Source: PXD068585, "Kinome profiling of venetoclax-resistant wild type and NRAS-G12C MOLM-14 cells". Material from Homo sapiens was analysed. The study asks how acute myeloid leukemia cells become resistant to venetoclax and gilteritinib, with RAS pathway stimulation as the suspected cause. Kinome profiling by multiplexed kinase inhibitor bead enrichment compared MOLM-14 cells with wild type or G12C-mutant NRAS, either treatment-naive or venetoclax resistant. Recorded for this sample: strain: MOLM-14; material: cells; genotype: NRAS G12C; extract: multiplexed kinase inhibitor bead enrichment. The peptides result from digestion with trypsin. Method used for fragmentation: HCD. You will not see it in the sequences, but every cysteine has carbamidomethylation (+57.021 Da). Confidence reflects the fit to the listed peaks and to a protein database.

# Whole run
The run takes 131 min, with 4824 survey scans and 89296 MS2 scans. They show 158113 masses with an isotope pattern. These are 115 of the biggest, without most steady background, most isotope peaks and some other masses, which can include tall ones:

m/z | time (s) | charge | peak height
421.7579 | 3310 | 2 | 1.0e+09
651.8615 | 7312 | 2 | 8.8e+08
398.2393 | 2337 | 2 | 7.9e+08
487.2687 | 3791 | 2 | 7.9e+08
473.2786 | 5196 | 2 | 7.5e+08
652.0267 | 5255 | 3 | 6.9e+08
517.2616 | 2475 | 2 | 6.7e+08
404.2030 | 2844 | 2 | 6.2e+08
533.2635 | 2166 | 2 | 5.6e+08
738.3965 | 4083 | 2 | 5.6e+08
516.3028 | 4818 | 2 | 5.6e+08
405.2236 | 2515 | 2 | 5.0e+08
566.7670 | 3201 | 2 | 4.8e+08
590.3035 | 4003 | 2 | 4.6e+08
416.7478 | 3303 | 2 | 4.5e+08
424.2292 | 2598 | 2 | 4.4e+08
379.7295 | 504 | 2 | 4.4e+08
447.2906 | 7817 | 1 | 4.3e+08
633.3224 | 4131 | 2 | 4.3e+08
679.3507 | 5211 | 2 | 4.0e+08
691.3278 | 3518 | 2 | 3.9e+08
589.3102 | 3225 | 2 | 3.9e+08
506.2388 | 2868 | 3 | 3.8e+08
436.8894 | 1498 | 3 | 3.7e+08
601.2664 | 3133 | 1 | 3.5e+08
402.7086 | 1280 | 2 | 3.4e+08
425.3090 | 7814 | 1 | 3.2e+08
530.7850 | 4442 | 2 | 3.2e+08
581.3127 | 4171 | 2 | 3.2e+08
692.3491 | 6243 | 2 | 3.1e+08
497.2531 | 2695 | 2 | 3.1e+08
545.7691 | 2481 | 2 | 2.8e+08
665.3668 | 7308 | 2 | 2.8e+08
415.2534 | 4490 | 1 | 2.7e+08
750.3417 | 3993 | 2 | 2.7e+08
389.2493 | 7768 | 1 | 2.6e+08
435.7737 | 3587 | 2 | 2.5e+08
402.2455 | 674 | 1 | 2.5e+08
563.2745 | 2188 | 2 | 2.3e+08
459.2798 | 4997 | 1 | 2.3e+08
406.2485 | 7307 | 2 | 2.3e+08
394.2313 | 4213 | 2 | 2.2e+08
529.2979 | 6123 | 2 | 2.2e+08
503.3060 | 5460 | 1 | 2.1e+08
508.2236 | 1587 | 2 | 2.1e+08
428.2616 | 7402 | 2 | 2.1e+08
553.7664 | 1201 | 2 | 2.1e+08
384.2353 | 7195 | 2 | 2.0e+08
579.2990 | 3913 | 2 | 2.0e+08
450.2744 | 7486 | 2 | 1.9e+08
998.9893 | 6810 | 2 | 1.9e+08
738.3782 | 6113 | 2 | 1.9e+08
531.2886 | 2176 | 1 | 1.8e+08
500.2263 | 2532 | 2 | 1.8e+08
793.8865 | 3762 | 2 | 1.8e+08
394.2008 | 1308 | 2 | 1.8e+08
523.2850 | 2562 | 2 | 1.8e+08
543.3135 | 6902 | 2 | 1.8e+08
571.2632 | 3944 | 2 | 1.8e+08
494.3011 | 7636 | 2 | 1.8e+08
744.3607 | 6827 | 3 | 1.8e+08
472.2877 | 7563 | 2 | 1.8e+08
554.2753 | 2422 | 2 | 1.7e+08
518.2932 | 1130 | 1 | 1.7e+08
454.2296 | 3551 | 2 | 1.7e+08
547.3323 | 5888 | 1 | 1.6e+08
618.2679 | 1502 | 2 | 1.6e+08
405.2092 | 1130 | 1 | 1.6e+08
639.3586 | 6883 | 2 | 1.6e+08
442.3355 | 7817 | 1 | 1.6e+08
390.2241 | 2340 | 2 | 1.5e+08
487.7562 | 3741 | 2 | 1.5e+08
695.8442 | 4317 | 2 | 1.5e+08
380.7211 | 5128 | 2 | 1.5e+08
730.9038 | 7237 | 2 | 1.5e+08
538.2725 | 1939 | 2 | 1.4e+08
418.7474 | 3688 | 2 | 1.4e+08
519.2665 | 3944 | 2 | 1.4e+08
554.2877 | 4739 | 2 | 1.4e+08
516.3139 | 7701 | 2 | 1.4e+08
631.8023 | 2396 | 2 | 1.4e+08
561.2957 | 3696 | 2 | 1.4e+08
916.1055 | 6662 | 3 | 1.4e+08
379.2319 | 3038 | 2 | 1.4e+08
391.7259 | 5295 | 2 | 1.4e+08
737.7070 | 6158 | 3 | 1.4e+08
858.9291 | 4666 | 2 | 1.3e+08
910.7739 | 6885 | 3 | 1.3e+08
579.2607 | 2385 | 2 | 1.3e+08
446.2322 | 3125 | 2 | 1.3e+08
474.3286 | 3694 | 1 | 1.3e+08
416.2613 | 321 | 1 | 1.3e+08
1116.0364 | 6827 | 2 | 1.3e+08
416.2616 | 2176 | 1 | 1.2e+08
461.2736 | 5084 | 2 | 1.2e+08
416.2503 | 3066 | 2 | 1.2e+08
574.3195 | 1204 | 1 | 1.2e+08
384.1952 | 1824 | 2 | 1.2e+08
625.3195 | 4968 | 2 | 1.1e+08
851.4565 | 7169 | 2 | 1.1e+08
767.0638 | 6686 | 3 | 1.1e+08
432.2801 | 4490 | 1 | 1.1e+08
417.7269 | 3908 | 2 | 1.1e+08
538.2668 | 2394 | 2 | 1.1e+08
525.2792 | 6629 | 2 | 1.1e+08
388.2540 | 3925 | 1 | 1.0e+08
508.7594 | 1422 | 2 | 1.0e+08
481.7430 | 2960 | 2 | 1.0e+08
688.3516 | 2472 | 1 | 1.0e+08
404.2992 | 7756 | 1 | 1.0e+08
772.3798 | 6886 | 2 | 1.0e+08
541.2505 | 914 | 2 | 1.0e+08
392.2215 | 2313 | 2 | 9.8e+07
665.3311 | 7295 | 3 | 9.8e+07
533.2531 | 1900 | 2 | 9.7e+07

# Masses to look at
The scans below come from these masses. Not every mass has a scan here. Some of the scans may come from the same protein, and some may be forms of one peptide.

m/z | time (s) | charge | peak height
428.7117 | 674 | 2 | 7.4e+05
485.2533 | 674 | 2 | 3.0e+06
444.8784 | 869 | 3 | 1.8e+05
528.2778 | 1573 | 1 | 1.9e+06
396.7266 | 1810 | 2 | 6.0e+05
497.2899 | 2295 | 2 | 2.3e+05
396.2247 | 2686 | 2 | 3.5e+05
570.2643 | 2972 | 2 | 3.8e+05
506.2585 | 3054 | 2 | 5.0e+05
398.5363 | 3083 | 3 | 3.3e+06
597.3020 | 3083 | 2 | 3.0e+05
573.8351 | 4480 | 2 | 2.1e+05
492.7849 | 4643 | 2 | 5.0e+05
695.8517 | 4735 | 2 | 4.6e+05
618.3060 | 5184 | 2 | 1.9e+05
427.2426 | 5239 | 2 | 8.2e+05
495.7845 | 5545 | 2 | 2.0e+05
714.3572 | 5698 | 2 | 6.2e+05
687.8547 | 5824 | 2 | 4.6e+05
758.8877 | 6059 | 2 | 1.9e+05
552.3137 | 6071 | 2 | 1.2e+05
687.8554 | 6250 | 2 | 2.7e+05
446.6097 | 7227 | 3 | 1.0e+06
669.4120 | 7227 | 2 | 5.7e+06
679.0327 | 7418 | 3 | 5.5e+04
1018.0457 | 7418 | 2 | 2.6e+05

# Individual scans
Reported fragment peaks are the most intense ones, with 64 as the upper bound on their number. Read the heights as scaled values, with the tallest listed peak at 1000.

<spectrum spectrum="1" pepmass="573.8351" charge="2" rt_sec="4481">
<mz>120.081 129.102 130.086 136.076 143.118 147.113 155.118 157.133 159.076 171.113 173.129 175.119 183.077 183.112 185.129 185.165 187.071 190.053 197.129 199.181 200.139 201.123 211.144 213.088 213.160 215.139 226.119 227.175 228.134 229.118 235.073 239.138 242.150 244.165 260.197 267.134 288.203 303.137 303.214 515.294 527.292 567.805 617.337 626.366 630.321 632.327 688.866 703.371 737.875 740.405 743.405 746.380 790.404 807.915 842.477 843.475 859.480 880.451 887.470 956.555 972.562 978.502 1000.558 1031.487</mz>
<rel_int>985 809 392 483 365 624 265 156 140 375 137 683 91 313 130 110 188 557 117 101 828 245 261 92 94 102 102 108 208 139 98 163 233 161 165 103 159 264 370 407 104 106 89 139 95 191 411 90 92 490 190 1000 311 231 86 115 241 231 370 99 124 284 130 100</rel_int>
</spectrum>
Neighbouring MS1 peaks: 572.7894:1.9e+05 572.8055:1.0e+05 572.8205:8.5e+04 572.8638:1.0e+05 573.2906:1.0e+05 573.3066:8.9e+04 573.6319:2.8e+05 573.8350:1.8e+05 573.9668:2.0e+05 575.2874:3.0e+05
Hits:
#1 RQELVNFLK, confident, 98%
From: Serine/threonine-protein phosphatase 4 regulatory subunit 3A (PPP4R3A, Q6IN85)
Ion assignments: immonium F = 120.081, y1-H2O = 129.102, y1 = 147.113, b6 = 740.405, y1-NH3 = 130.086, b7 = 887.470, a7 = 859.480, y2 = 260.197, b5 = 626.366, b8 = 1000.558, a8 = 972.562, b4 = 527.292

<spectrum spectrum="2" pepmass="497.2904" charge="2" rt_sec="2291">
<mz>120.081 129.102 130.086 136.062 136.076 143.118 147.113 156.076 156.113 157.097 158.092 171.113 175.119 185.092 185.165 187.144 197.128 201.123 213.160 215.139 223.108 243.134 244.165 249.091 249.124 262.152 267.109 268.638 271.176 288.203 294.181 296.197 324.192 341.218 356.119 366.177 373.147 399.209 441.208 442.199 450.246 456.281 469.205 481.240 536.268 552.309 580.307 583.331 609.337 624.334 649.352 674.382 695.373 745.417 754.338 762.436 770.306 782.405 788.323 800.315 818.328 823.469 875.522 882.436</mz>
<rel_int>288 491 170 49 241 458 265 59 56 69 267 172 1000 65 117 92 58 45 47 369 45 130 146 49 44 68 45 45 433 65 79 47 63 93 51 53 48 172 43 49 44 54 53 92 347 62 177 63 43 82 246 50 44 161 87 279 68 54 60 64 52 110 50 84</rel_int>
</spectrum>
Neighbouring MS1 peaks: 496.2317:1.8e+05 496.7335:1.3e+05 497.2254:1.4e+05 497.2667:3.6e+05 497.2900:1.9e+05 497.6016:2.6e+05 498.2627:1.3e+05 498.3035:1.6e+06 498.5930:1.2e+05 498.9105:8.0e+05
Hits:
#1 AVTLEHVPK, possible, 55%
From: SUN domain-containing protein 2 (SUN2, Q9UH99), if the peptide is right
Ion assignments: y1-H2O = 129.102, a2 = 143.118, y1 = 147.113, b2 = 171.113, y1-NH3 = 130.086, y2 = 244.165, y7 = 823.469, y5 = 609.337

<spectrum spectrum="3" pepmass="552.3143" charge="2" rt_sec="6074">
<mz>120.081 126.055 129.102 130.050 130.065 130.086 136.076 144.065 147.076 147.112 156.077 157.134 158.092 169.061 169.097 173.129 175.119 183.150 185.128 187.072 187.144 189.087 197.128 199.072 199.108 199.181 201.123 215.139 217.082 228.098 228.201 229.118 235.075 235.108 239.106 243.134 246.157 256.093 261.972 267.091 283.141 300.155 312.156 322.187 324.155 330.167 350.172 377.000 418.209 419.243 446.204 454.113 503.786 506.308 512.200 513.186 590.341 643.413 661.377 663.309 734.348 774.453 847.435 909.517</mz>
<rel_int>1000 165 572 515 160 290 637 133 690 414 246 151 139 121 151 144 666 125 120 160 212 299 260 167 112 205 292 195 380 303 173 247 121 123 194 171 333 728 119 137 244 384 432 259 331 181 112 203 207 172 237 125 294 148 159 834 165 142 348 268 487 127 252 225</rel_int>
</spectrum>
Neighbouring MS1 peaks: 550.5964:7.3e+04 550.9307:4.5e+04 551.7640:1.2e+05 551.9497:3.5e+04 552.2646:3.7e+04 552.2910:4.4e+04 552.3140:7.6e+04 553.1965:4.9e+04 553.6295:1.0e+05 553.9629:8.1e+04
Hits:
#1 DTLLALAHLH, likely, 70%
From: Membrane-associated tyrosine- and threonine-specific cdc2-inhibitory kinase (PKMYT1, Q99640), if the peptide is right
Ion assignments: b3-H2O = 312.156, b2 = 217.082, y6 = 661.377, a2 = 189.087, y1 = 156.077, b3 = 330.167, b2-H2O = 199.072, y5 = 590.341

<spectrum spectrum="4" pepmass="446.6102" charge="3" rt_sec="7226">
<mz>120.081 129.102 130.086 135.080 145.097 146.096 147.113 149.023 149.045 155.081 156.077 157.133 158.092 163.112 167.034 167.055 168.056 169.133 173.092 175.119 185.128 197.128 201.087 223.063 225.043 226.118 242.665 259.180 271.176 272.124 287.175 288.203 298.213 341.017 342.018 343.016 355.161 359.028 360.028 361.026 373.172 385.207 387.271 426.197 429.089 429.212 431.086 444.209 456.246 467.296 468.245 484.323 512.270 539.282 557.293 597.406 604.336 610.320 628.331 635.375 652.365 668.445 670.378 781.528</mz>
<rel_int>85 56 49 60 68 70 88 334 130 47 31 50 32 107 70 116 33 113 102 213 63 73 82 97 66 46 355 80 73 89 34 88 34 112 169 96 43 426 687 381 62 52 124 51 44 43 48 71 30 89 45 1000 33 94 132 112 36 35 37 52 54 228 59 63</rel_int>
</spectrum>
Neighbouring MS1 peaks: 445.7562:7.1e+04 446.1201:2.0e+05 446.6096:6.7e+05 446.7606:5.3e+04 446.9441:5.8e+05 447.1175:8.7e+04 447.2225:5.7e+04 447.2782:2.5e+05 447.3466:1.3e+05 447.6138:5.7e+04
Hits:
#1 ATAEALLALPVLR, confident, 99%
From: Membrane-associated tyrosine- and threonine-specific cdc2-inhibitory kinase (PKMYT1, Q99640)
Ion assignments: y4 = 484.323, y4^2 = 242.665, y6 = 668.445, y1 = 175.119, b6 = 557.293, y3 = 387.271, internal-PV-CO = 169.133, y5 = 597.406, b2 = 173.092, b6-H2O = 539.282, internal-AEA = 272.124, y4-NH3 = 467.296, y2 = 288.203, internal-AE = 201.087, y2-NH3 = 271.176, internal-PV = 197.128, b5 = 444.209, a2 = 145.097, y7 = 781.528, internal-AL = 185.128, b4 = 373.172, b7 = 670.378, b7-H2O = 652.365, internal-AEAL = 385.207, b5-H2O = 426.197, internal-AL-CO = 157.133, b2-H2O = 155.081, b3-H2O = 226.118, b4-H2O = 355.161, internal-ALL = 298.213, y1-NH3 = 158.092

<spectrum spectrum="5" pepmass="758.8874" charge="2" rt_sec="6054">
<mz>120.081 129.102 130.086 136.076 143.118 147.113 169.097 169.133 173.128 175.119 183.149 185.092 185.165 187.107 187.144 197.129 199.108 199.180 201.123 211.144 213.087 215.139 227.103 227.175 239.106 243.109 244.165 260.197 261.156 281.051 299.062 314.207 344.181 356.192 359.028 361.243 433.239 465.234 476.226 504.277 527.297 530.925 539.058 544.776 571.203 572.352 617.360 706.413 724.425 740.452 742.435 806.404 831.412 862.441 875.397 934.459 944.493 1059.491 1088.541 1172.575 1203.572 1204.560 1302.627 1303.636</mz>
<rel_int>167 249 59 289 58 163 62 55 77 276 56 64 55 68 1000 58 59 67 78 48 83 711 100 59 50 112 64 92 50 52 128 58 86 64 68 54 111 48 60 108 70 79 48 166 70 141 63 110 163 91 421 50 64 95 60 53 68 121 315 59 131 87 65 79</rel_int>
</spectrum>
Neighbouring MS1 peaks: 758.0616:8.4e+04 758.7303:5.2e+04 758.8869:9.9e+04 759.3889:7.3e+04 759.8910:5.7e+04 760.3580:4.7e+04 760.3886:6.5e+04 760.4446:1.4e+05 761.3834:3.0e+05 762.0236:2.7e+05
Hits:
#1 TLVDPENMLATANK, confident, 99%
From: Serine/threonine-protein phosphatase 4 regulatory subunit 3A (PPP4R3A, Q6IN85)
Ion assignments: a2 = 187.144, b2 = 215.139, y10 = 1088.541, y1-H2O = 129.102, y10^2 = 544.776, y1 = 147.113, y11 = 1203.572, y4 = 433.239, y5 = 504.277, internal-PE = 227.103, y8 = 862.441, internal-DP = 213.087, y12 iso1 = 1303.636, y12 = 1302.627, internal-DP-CO = 185.092, y6 = 617.360, y1-NH3 = 130.086, internal-PE-CO = 199.108, b2-H2O = 197.129, b3 = 314.207, y2 = 261.156

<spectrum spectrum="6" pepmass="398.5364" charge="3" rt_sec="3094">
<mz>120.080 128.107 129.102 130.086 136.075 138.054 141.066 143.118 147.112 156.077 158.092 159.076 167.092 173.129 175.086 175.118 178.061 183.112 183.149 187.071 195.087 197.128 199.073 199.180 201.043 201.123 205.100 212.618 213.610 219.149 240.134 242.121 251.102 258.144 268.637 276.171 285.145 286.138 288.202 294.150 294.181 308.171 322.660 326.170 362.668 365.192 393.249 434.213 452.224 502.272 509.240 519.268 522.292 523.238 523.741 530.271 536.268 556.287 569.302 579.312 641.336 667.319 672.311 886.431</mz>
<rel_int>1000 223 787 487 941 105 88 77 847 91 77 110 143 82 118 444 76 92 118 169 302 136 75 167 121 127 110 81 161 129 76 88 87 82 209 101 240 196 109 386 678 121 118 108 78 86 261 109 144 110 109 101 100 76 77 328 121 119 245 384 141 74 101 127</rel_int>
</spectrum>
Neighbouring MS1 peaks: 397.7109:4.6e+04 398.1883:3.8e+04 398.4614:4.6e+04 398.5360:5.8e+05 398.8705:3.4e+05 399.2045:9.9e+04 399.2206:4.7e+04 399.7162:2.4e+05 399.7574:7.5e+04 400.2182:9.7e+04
Hits:
#1 LGHGSYGEVFK, confident, 99%
From: Membrane-associated tyrosine- and threonine-specific cdc2-inhibitory kinase (PKMYT1, Q99640)
Ion assignments: immonium F = 120.080, immonium Y = 136.075, y1 = 147.112, y1-H2O = 129.102, y2 = 294.181, y1-NH3 = 130.086, y5 = 579.312, internal-GH = 195.087, y3 = 393.249, internal-GEV = 286.138, internal-GE = 187.071, b5 = 452.224, internal-GH-CO = 167.092, y3^2 = 197.128, y8 = 886.431, b3 = 308.171, internal-GE-CO = 159.076, b5-H2O = 434.213, y2-H2O = 276.171, b7 = 672.311, y4 = 522.292, internal-SY = 251.102, b4 = 365.192, a2 = 143.118

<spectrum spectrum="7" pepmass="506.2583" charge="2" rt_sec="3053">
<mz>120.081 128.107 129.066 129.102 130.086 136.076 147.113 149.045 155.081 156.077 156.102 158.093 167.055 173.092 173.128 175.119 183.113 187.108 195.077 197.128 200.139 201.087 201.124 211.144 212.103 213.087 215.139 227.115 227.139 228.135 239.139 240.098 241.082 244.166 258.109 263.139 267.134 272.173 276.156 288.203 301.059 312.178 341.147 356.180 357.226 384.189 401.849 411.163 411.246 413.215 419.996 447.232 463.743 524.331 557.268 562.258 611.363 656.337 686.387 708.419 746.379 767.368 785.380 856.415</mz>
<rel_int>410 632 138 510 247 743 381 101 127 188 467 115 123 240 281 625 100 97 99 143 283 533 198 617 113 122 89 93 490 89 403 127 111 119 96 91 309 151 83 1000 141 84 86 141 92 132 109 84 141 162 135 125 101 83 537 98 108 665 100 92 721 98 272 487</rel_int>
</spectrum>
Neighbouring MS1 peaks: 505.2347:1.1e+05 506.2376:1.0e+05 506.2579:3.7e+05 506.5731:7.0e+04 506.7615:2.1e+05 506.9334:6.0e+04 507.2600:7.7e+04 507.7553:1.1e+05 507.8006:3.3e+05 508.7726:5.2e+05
Hits:
#1 [Acetyl]-LAEVGSHEK, probable, 85%
From: Membrane-associated tyrosine- and threonine-specific cdc2-inhibitory kinase (PKMYT1, Q99640)
Ion assignments: y6 = 656.337, a1 = 128.107, y5 = 557.268, y1-H2O = 129.102, b2 = 227.139, y8 = 856.415, b1 = 156.102, y1 = 147.113, y7 = 785.380, y1-NH3 = 130.086, y3 = 413.215, b3 = 356.180, y7-H2O^2 = 384.189, y7-H2O = 767.368, internal-GSHE = 411.163, y2 = 276.156

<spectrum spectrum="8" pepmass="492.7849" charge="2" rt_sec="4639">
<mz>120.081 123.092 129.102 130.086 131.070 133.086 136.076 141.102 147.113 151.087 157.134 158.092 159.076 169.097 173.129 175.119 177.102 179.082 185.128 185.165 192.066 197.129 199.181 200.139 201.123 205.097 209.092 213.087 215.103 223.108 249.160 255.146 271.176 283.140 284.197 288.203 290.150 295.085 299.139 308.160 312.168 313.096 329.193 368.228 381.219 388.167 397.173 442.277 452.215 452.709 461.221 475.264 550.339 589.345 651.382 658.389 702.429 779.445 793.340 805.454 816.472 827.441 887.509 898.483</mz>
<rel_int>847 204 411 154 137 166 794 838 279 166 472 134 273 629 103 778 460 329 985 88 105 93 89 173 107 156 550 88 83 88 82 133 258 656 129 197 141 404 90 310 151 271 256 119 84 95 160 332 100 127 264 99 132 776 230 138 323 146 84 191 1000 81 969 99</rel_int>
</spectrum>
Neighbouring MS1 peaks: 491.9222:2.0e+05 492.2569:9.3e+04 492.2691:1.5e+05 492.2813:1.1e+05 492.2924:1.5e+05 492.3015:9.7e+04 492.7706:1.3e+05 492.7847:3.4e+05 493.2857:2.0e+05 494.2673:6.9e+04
Hits:
#1 PANIFLGPR, confident, 99%
From: Membrane-associated tyrosine- and threonine-specific cdc2-inhibitory kinase (PKMYT1, Q99640)
Ion assignments: y7 = 816.472, y8 = 887.509, immonium F = 120.081, a2 = 141.102, y1 = 175.119, y5 = 589.345, b3 = 283.140, b2 = 169.097, y4 = 442.277, y6 = 702.429, y3 = 329.193, b2-H2O = 151.087, y3-NH3 = 312.168, y1-NH3 = 158.092, a3 = 255.146

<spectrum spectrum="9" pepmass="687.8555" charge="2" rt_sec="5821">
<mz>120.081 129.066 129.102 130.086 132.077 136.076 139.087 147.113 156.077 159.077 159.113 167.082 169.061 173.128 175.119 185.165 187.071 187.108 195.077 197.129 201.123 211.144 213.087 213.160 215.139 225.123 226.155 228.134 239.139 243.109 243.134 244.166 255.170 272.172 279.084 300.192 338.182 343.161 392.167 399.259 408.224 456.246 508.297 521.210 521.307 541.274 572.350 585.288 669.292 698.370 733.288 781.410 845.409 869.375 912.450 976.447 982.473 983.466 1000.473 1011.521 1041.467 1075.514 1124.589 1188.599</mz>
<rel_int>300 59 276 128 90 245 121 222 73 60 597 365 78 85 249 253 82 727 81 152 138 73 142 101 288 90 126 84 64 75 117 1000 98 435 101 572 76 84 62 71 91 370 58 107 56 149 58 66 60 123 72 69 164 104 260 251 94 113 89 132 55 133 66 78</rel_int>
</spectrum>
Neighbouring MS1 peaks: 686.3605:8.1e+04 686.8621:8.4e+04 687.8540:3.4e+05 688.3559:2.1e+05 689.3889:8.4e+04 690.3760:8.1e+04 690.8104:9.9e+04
Hits:
#1 SVLVMM[Oxidation]LEPDPK, confident, 98%
From: Membrane-associated tyrosine- and threonine-specific cdc2-inhibitory kinase (PKMYT1, Q99640)
Ion assignments: y2 = 244.166, b2 = 187.108, a2 = 159.113, b3 = 300.192, y4 = 456.246, internal-LE-CO = 215.139, y1-H2O = 129.102, y8-CH4SO = 912.450, internal-VL-CO = 185.165, y8 = 976.447, y1 = 147.113, y7 = 845.409, internal-PD = 213.087, y9 = 1075.514, y9-CH4SO = 1011.521, y1-NH3 = 130.086, y2-H2O = 226.155, y6 = 698.370, internal-LE = 243.134, internal-MM[Oxidation]LE = 521.210, internal-VL = 213.160, internal-MM[Oxidation] = 279.084, internal-LE-H2O = 225.123, y10 = 1188.599, b4 = 399.259, y7-CH4SO = 781.410, y5 = 585.288, internal-MM[Oxidation]L = 392.167

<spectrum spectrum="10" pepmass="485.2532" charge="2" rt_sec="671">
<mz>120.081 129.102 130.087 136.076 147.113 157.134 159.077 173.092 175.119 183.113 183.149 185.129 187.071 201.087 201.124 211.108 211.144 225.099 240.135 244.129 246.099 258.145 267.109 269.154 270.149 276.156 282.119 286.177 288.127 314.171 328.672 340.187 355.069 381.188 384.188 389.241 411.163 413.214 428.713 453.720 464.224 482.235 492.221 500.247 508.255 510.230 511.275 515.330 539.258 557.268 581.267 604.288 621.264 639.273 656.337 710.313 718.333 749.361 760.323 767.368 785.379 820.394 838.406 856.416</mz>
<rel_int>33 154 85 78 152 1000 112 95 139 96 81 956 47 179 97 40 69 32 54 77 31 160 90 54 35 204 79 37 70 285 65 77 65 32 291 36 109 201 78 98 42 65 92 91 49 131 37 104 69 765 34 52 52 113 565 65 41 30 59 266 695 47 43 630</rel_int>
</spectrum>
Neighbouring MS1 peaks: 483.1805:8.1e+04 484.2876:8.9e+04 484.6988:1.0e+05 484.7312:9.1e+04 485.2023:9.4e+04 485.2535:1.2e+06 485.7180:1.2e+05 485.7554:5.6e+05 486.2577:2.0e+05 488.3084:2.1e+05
Relative to scan 7, this peptide measures about 42.01 Da lighter. Shared peaks include that scan's y1, y2, y3, y5, y6, y7 and y8. Shifted by that mass: that scan's b2 to 185.129, b3 to 314.171.
Hits:
#1 LAEVGSHEK, confident, 99%
From: Membrane-associated tyrosine- and threonine-specific cdc2-inhibitory kinase (PKMYT1, Q99640)
Ion assignments: a2 = 157.134, b2 = 185.129, y5 = 557.268, y7 = 785.379, y8 = 856.416, y6 = 656.337, y7-H2O^2 = 384.188, b3 = 314.171, y7-H2O = 767.368, y2 = 276.156, y3 = 413.214, internal-AE = 201.087, y2-H2O = 258.145, y1-H2O = 129.102, y1 = 147.113, internal-GSHE = 411.163, internal-AE-CO = 173.092, y4 = 500.247, internal-HE = 267.109, y1-NH3 = 130.087, internal-GSH = 282.119, y8^2 = 428.713, internal-VGS = 244.129, y5-H2O = 539.258, y6^2 = 328.672, y4-H2O = 482.235, y8-H2O = 838.406, a3 = 286.177, internal-SH = 225.099, internal-VGSH = 381.188

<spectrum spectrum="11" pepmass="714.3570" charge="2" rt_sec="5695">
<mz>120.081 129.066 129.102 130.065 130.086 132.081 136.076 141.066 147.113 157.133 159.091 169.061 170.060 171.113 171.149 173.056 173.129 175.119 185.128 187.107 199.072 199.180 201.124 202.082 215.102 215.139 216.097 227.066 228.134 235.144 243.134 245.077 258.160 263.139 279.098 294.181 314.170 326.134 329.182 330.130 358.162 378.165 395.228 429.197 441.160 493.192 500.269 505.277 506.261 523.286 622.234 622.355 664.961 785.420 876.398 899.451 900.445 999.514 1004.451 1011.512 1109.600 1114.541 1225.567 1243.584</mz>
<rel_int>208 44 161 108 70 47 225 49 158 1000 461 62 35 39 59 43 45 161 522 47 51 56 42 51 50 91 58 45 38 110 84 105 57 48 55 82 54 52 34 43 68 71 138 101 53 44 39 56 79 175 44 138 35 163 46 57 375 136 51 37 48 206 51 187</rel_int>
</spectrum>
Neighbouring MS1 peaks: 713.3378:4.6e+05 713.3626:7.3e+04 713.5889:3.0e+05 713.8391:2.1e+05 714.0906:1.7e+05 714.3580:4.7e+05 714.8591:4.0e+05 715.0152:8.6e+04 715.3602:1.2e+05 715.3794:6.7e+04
Hits:
#1 ALEDVDYVQTFK, confident, 99%
From: Serine/threonine-protein phosphatase 4 regulatory subunit 3A (PPP4R3A, Q6IN85)
Ion assignments: a2 = 157.133, b2 = 185.128, y7 = 900.445, immonium Y = 136.076, immonium F = 120.081, y9 = 1114.541, y10 = 1243.584, y4 = 523.286, y6 = 785.420, y1-H2O = 129.102, y1 = 147.113, y5 = 622.355, y3 = 395.228, y8 = 999.514, internal-YV-CO = 235.144, internal-ED = 245.077, b4 = 429.197, internal-LE-CO = 215.139, internal-LE = 243.134, y2 = 294.181, y4-NH3 = 506.261, internal-VDY = 378.165, y1-NH3 = 130.086, internal-LED = 358.162, y4-H2O = 505.277, internal-DY = 279.098, b3 = 314.170, y10-H2O = 1225.567, internal-DV = 215.102, internal-YV = 263.139, internal-DV-CO = 187.107, internal-ED-H2O = 227.066, internal-DVDY = 493.192, internal-DVD = 330.130, internal-VQ = 228.134, internal-VQT = 329.182

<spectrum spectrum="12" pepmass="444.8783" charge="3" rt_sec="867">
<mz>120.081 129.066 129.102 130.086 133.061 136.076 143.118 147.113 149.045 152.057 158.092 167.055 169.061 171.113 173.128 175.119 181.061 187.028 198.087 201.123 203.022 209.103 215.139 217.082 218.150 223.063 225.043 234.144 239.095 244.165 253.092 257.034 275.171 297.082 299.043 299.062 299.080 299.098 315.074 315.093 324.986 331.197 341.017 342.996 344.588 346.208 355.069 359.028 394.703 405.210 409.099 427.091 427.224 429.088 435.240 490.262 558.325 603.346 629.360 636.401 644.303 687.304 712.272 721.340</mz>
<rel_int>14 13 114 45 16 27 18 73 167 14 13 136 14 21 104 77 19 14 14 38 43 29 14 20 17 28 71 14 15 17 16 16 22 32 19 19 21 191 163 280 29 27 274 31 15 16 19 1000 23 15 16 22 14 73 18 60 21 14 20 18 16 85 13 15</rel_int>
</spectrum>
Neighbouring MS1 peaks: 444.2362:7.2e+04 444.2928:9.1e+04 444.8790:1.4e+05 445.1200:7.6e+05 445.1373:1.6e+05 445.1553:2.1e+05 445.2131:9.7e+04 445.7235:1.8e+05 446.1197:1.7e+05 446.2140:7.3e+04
Hits:
#1 AAHSM[Oxidation]DTLGSAGAK, probable, 90%
From: Acyl-CoA dehydrogenase family member 11 (ACAD11, Q709F0)
Ion assignments: y1-H2O = 129.102, y1 = 147.113, y6 = 490.262, y1-NH3 = 130.086, y2-NH3 = 201.123, y3 = 275.171, y2 = 218.150, y4 = 346.208, y7 = 603.346, b7-H2O = 712.272

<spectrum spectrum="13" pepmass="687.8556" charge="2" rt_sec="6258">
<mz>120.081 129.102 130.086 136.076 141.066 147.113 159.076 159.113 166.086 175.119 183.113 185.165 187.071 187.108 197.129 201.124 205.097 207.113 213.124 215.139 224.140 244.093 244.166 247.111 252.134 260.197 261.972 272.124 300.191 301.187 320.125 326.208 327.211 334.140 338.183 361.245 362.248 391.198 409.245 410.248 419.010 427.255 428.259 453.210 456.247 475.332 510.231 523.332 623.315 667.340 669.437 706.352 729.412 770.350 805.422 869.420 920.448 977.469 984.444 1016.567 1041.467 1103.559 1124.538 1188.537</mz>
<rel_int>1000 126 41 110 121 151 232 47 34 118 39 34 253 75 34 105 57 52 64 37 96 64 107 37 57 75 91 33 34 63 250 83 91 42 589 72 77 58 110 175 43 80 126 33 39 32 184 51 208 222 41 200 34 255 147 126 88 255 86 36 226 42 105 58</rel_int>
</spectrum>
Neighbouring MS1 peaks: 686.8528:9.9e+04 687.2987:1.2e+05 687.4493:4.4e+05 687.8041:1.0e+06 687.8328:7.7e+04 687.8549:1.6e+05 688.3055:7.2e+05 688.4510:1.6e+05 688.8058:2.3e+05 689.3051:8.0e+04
Hits:
#1 SVLVM[Oxidation]MLEPDPK, possible, 45%
#2 SVLVMM[Oxidation]LEPDPK, possible, 40%
Positional isomers that this scan does not fully resolve.
From: Membrane-associated tyrosine- and threonine-specific cdc2-inhibitory kinase (PKMYT1, Q99640)
Ion assignments (top candidate): y1 = 147.113, y1-H2O = 129.102, y2 = 244.166, b2 = 187.108, a2 = 159.113, y1-NH3 = 130.086, y4 = 456.247, b3 = 300.191

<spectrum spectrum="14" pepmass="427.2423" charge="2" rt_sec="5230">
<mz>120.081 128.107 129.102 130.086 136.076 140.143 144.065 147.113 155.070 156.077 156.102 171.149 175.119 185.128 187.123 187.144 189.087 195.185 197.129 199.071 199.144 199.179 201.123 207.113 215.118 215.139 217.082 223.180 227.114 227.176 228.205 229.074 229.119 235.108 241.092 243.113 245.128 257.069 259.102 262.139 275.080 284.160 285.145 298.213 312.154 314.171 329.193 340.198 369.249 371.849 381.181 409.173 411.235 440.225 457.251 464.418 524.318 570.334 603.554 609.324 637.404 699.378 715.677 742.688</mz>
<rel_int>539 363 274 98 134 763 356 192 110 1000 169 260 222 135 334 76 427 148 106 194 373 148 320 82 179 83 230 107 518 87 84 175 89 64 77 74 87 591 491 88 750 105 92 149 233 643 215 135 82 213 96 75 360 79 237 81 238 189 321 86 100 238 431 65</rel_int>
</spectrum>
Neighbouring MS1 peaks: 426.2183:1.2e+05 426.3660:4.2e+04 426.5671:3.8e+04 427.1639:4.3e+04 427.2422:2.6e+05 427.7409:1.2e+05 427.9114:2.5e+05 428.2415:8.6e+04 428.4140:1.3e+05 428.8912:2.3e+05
Hits:
#1 DTLLALAH, confident, 99%
From: Membrane-associated tyrosine- and threonine-specific cdc2-inhibitory kinase (PKMYT1, Q99640)
Ion assignments: y1 = 156.077, y2 = 227.114, a2 = 189.087, y4 = 411.235, y5 = 524.318, b3-H2O = 312.154, b2 = 217.082, b2-H2O = 199.071, internal-LLA = 298.213, y3 = 340.198, y6 = 637.404, internal-LALA = 369.249

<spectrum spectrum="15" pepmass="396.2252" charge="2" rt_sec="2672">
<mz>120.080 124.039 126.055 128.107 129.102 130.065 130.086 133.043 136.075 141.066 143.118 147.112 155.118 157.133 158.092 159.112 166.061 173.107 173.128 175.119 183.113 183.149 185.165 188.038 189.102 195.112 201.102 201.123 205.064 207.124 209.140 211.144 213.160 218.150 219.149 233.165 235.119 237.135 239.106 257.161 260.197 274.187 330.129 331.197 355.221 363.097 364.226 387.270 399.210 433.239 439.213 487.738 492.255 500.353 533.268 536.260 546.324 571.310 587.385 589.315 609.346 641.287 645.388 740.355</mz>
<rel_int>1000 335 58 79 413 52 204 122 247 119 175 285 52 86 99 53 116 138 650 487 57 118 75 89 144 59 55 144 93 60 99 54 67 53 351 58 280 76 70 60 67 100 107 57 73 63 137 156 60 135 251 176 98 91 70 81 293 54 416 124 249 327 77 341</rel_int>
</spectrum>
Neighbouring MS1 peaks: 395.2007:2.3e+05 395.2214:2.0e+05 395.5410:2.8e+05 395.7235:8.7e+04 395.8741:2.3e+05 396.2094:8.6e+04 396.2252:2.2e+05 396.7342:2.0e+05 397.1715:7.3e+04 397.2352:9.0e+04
Hits:
#1 GM[Oxidation]SLLVR, probable, 90%
From: Serine/threonine-protein phosphatase 4 regulatory subunit 3A (PPP4R3A, Q6IN85) (or a close relative)
Ion assignments: y1 = 175.119, y5 = 587.385, y3 = 387.270, p-CH4SO^2 = 364.226, b2-CH4SO = 141.066, y2 = 274.187, y1-NH3 = 158.092, b2 = 205.064, y4 = 500.353, y2-NH3 = 257.161

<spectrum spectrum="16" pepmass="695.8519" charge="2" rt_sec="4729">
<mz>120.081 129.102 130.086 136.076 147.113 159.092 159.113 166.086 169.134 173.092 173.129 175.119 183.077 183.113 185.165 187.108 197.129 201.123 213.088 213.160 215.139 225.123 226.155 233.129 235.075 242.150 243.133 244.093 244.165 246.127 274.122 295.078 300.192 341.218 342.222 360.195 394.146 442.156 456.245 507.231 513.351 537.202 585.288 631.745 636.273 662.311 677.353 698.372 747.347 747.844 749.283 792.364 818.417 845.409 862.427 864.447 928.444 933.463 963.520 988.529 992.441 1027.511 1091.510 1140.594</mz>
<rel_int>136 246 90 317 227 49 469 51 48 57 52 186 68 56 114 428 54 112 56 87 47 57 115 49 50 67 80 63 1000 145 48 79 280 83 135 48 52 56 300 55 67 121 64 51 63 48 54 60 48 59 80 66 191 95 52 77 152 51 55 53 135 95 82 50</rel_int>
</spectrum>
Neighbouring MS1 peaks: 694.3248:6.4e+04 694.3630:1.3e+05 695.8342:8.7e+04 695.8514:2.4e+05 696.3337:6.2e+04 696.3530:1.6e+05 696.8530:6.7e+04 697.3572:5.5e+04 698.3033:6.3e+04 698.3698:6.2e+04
Against scan 9, the neutral mass is about 15.99 Da heavier. Shared peaks include scan 9's b2, b3, y1, y2, y4, y5, y6 and y7. Shifted by that mass: scan 9's y8 to 992.441, y9 to 1091.510.
Hits:
#1 SVLVM[Oxidation]M[Oxidation]LEPDPK, confident, 99%
From: Membrane-associated tyrosine- and threonine-specific cdc2-inhibitory kinase (PKMYT1, Q99640)
Ion assignments: y2 = 244.165, a2 = 159.113, b2 = 187.108, y4 = 456.245, b3 = 300.192, y1-H2O = 129.102, y1 = 147.113, y8-CH4SO = 928.444, y8 = 992.441, internal-M[Oxidation]M[Oxidation]LE = 537.202, y2-H2O = 226.155, internal-VL-CO = 185.165, y7 = 845.409, y9-CH4SO = 1027.511, y1-NH3 = 130.086, internal-VL = 213.160, y9 = 1091.510, internal-LE = 243.133, internal-M[Oxidation]M[Oxidation] = 295.078, y5 = 585.288, y6 = 698.372, internal-LE-H2O = 225.123, internal-PD = 213.088, internal-LVM[Oxidation]M[Oxidation] = 507.231, internal-VM[Oxidation]M[Oxidation] = 394.146, y10-CH4SO = 1140.594, internal-LVM[Oxidation] = 360.195, internal-LE-CO = 215.139

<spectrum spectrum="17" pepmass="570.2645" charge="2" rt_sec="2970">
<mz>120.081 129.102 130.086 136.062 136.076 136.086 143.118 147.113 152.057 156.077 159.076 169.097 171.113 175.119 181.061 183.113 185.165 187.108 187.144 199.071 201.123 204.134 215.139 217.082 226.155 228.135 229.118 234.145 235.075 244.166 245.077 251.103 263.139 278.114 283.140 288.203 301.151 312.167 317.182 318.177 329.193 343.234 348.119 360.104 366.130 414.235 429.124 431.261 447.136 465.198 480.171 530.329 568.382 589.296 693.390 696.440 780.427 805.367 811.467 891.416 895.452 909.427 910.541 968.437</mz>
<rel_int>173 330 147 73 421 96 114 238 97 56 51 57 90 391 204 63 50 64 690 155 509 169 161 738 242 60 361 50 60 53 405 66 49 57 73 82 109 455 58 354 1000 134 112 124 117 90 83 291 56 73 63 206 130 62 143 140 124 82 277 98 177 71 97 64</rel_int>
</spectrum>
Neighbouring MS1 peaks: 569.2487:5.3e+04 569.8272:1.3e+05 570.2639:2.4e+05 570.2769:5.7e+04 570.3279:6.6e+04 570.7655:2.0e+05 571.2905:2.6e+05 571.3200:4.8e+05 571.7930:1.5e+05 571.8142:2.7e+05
Hits:
#1 DEDSYVINGK, confident, 99%
From: Acyl-CoA dehydrogenase family member 11 (ACAD11, Q709F0)
Ion assignments: a2 = 217.082, immonium Y = 136.076, b2 = 245.077, y3 = 318.177, y1-H2O = 129.102, y4 = 431.261, y1 = 147.113, y5 = 530.329, y8 = 895.452, y2 = 204.134, y1-NH3 = 130.086, y6 = 693.390, b3 = 360.104, y7 = 780.427, internal-DSY = 366.130, internal-DSY-H2O = 348.119, y3-NH3 = 301.151, y4-NH3 = 414.235, b4-H2O = 429.124, internal-DSYV = 465.198, y2-NH3 = 187.108, b4 = 447.136

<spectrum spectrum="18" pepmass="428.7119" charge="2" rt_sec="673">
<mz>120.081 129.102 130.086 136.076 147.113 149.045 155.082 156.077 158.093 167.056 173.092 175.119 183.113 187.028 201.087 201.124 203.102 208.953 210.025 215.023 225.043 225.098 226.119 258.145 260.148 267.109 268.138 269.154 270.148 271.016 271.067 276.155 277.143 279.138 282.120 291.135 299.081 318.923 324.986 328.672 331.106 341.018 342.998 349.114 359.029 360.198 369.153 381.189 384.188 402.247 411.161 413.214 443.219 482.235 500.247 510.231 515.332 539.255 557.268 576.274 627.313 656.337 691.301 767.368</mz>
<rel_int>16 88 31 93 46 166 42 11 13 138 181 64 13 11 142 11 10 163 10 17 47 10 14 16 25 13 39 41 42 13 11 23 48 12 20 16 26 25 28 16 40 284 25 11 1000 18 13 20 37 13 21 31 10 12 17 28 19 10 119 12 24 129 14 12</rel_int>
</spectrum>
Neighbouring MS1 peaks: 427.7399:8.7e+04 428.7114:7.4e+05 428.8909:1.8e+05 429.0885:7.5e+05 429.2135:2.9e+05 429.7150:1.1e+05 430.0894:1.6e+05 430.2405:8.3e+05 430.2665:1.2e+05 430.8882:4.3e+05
Relative to scan 10, the neutral mass is about 113.08 Da lighter. The two peak together, so the shorter may have broken off the longer in the ion source. Shared peaks include that scan's y1, y2, y3, y4, y5, y6 and y6^2. Moved by the same mass: scan 10's b3 to 201.087 (b2 here).
Hits:
#1 AEVGSHEK, confident, 99%
From: Membrane-associated tyrosine- and threonine-specific cdc2-inhibitory kinase (PKMYT1, Q99640)
Ion assignments: a2 = 173.092, b2 = 201.087, y6 = 656.337, y5 = 557.268, y1-H2O = 129.102, y1 = 147.113, y7-H2O^2 = 384.188, y3 = 413.214, y1-NH3 = 130.086, y2 = 276.155, internal-GSHE = 411.161, internal-VGSH = 381.189, internal-GSH = 282.120, y4 = 500.247, y2-H2O = 258.145, y6^2 = 328.672, b6^2 = 291.135, y7-H2O = 767.368, y4-H2O = 482.235, y5^2 = 279.138, y5-H2O = 539.255

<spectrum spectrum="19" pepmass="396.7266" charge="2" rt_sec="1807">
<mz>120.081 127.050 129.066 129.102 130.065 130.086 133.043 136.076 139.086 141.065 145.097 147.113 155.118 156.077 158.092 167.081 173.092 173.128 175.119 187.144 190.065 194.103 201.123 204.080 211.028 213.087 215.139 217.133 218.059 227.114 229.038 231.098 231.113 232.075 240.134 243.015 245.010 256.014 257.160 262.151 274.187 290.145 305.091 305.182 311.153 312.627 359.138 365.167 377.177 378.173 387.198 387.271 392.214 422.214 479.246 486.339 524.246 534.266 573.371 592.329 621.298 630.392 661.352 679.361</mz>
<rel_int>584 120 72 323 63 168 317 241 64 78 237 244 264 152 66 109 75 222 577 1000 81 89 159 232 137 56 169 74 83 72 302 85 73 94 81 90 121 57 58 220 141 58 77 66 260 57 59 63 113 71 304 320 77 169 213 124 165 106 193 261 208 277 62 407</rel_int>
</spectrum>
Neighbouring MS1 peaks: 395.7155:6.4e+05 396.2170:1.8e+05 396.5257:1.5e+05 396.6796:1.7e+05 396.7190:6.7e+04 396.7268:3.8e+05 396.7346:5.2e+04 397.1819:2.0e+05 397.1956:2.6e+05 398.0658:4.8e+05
Hits:
#1 LSLSSGTK, confident, 99%
From: Serine/threonine-protein phosphatase 4 regulatory subunit 3A (PPP4R3A, Q6IN85)
Ion assignments: y7 = 679.361, y1-H2O = 129.102, y6 = 592.329, y1 = 147.113, a2 = 173.128, y5 = 479.246, y1-NH3 = 130.086, b2 = 201.123, y4 = 392.214, y3 = 305.182, y7-H2O = 661.352

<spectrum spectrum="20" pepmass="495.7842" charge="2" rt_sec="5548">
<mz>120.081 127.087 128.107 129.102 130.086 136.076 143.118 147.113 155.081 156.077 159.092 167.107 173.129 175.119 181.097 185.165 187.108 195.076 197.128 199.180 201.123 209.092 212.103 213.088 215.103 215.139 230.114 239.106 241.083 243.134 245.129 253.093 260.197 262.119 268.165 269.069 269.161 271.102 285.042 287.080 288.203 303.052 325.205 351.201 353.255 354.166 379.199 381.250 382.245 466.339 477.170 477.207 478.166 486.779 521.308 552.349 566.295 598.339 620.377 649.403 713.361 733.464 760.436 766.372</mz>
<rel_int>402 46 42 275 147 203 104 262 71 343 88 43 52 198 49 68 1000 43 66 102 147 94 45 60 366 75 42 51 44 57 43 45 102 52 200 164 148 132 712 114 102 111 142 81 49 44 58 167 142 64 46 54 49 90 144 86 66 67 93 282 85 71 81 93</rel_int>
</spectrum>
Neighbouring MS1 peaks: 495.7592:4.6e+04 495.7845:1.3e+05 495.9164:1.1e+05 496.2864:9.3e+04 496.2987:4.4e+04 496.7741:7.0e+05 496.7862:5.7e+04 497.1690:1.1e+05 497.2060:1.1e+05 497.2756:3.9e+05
Hits:
#1 QELVNFLK, confident, 99%
From: Serine/threonine-protein phosphatase 4 regulatory subunit 3A (PPP4R3A, Q6IN85)
Ion assignments: immonium F = 120.081, y1-H2O = 129.102, y1 = 147.113, y1-NH3 = 130.086, y4 = 521.308, y2 = 260.197, y5 = 620.377, p-H2O^2 = 486.779, b6-H2O = 713.361, y6 = 733.464, b5-H2O = 566.295, b3-NH3 = 354.166, b2-NH3 = 241.083, a2 = 230.114

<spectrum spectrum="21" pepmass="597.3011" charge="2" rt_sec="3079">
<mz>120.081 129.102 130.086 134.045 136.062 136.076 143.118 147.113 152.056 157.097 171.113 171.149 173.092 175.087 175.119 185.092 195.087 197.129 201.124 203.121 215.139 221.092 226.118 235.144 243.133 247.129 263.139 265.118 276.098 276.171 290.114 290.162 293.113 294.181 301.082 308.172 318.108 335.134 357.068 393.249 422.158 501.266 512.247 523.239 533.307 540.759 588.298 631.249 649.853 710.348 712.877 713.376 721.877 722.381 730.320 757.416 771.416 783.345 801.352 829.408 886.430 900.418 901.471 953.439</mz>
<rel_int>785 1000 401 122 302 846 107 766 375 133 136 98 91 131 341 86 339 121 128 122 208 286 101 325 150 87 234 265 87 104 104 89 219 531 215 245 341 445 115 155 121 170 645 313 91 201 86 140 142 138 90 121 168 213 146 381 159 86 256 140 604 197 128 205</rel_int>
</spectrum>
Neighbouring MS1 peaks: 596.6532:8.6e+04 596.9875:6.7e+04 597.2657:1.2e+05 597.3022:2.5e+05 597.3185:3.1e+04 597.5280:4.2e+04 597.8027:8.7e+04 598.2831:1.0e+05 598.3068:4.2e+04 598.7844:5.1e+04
The same neutral mass as scan 6, in a different charge state and at about the same time. Shared peaks include that scan's b3, y1, y2, y3 and y8.
Hits:
#1 LGHGSYGEVFK, confident, 99%
From: Membrane-associated tyrosine- and threonine-specific cdc2-inhibitory kinase (PKMYT1, Q99640)
Ion assignments: y1-H2O = 129.102, immonium Y = 136.076, immonium F = 120.081, y1 = 147.113, y9^2 = 512.247, y8 = 886.430, y2 = 294.181, y1-NH3 = 130.086, internal-GH = 195.087, internal-YG = 221.092, b8 = 801.352, b3 = 308.172, y10^2 = 540.759, b9 = 900.418, y3 = 393.249, y7 = 829.408, b2 = 171.113, a2 = 143.118, y2-H2O = 276.171, y5^2 = 290.162, p-H2O^2 = 588.298, b8-H2O = 783.345

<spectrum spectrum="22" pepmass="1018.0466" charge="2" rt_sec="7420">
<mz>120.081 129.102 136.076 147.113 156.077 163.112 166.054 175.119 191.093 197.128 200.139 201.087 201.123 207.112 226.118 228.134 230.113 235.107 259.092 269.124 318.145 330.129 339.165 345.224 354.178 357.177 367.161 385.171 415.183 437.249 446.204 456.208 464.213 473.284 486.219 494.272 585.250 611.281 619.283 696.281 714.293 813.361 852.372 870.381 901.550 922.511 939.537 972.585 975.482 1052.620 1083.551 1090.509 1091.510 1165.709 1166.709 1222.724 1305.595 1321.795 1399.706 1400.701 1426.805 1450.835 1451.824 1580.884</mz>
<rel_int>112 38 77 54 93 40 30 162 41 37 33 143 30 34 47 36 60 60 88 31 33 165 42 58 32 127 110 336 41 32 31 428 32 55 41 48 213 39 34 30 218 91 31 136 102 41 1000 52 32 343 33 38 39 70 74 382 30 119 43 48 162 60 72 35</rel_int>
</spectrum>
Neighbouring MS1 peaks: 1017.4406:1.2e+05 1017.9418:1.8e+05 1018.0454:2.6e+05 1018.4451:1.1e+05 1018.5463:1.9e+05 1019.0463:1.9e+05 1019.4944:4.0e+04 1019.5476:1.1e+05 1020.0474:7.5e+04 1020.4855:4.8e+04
Hits:
#1 [Gln->pyro-Glu]-QSSVAEEVGLLPQQIQAVR, confident, 99%
From: SUN domain-containing protein 2 (SUN2, Q9UH99)
Ion assignments: y8 = 939.537, b5 = 456.208, y11 = 1222.724, y9 = 1052.620, b4 = 385.171, b7 = 714.293, b6 = 585.250, internal-AEE = 330.129, y1 = 175.119, internal-AE = 201.087, b9 = 870.381, a4 = 357.177, y12 = 1321.795, b4-H2O = 367.161, b8 = 813.361, internal-EE = 259.092, y10 iso1 = 1166.709, y10 = 1165.709, y13 = 1450.835, y3 = 345.224, y4 = 473.284, internal-PQ = 226.118, y8-NH3 = 922.511, internal-EEVG = 415.183, internal-PQQ = 354.178, b9-H2O = 852.372, b7-H2O = 696.281

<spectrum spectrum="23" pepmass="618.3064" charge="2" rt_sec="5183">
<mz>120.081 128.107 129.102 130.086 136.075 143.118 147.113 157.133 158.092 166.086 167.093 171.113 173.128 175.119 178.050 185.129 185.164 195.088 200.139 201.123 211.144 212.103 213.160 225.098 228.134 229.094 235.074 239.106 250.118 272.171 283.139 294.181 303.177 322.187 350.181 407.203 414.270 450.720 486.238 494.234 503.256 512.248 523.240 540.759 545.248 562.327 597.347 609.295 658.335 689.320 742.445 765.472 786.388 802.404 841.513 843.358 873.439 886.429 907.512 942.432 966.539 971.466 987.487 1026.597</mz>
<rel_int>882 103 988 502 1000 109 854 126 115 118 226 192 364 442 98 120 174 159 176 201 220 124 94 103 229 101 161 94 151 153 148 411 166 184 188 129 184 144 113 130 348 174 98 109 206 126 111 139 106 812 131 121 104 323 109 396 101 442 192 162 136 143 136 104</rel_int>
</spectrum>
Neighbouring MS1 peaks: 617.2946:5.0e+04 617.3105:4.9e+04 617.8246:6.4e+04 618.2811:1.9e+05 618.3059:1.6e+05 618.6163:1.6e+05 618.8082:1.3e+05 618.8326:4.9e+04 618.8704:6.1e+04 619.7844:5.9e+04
Relative to scan 21, this peptide measures about 42.01 Da heavier. Shared peaks include that scan's y1, y2, y8, y9^2 and y10^2. Moved by the same mass: that scan's b3 to 350.181, b8 to 843.358, b9 to 942.432.
Hits:
#1 [Acetyl]-LGHGSYGEVFK, probable, 85%
From: Membrane-associated tyrosine- and threonine-specific cdc2-inhibitory kinase (PKMYT1, Q99640)
Ion assignments: immonium Y = 136.075, y1-H2O = 129.102, immonium F = 120.081, y1 = 147.113, y1-NH3 = 130.086, y8 = 886.429, y2 = 294.181, b8 = 843.358, internal-GH-CO = 167.093, b10^2 = 545.248, b3 = 350.181, a3 = 322.187, y9^2 = 512.248, b9 = 942.432, internal-GH = 195.088, p-H2O^2 = 609.295, b5 = 494.234, b4 = 407.203, a2 = 185.129, y10^2 = 540.759, a1 = 128.107

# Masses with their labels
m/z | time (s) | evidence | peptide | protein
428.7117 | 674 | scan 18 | AEVGSHEK | PKMYT1
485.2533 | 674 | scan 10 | LAEVGSHEK | PKMYT1
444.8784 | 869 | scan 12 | AAHSM[Oxidation]DTLGSAGAK | ACAD11
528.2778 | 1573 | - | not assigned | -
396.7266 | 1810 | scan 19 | LSLSSGTK | PPP4R3A
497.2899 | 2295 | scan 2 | AVTLEHVPK (uncertain) | SUN2, if the peptide is right
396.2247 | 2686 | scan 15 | GM[Oxidation]SLLVR | PPP4R3A (or a close relative)
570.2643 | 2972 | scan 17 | DEDSYVINGK | ACAD11
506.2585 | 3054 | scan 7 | [Acetyl]-LAEVGSHEK | PKMYT1
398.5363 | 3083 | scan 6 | LGHGSYGEVFK | PKMYT1
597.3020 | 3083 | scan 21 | LGHGSYGEVFK | PKMYT1
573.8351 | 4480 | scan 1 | RQELVNFLK | PPP4R3A
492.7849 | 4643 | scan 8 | PANIFLGPR | PKMYT1
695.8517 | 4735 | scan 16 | SVLVM[Oxidation]M[Oxidation]LEPDPK | PKMYT1
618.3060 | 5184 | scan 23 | [Acetyl]-LGHGSYGEVFK | PKMYT1
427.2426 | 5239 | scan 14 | DTLLALAH | PKMYT1
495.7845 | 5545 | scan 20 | QELVNFLK | PPP4R3A
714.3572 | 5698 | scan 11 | ALEDVDYVQTFK | PPP4R3A
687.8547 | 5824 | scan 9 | SVLVMM[Oxidation]LEPDPK | PKMYT1
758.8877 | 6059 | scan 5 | TLVDPENMLATANK | PPP4R3A
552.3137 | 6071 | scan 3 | DTLLALAHLH (uncertain) | PKMYT1, if the peptide is right
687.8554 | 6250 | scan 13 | SVLVM[Oxidation]MLEPDPK (site uncertain) | PKMYT1
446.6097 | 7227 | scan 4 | ATAEALLALPVLR | PKMYT1
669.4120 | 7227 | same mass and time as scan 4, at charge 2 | ATAEALLALPVLR | PKMYT1
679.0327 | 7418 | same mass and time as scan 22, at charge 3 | [Gln->pyro-Glu]-QSSVAEEVGLLPQQIQAVR | SUN2
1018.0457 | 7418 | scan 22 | [Gln->pyro-Glu]-QSSVAEEVGLLPQQIQAVR | SUN2

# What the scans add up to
- Scans 1, 5, 11, 15, 19 and 20: 6 peptides of Serine/threonine-protein phosphatase 4 regulatory subunit 3A (PPP4R3A, Q6IN85). These scans cover residues 37-43, 328-336, 454-467, 627-638 and 746-753 of its 833 residues. 1 of the peptides could also come from a close relative.
- Scans 4, 6, 7, 8, 9, 10, 13, 14, 16, 18, 21 and 23: 7 peptides of Membrane-associated tyrosine- and threonine-specific cdc2-inhibitory kinase (PKMYT1, Q99640). These scans cover residues 116-126, 155-163, 216-223, 236-244, 334-345 and 348-360 of its 499 residues. Scan 3 may belong here too.
- Scans 12 and 17: 2 peptides of Acyl-CoA dehydrogenase family member 11 (ACAD11, Q709F0). These scans cover residues 526-535 and 691-704 of its 780 residues.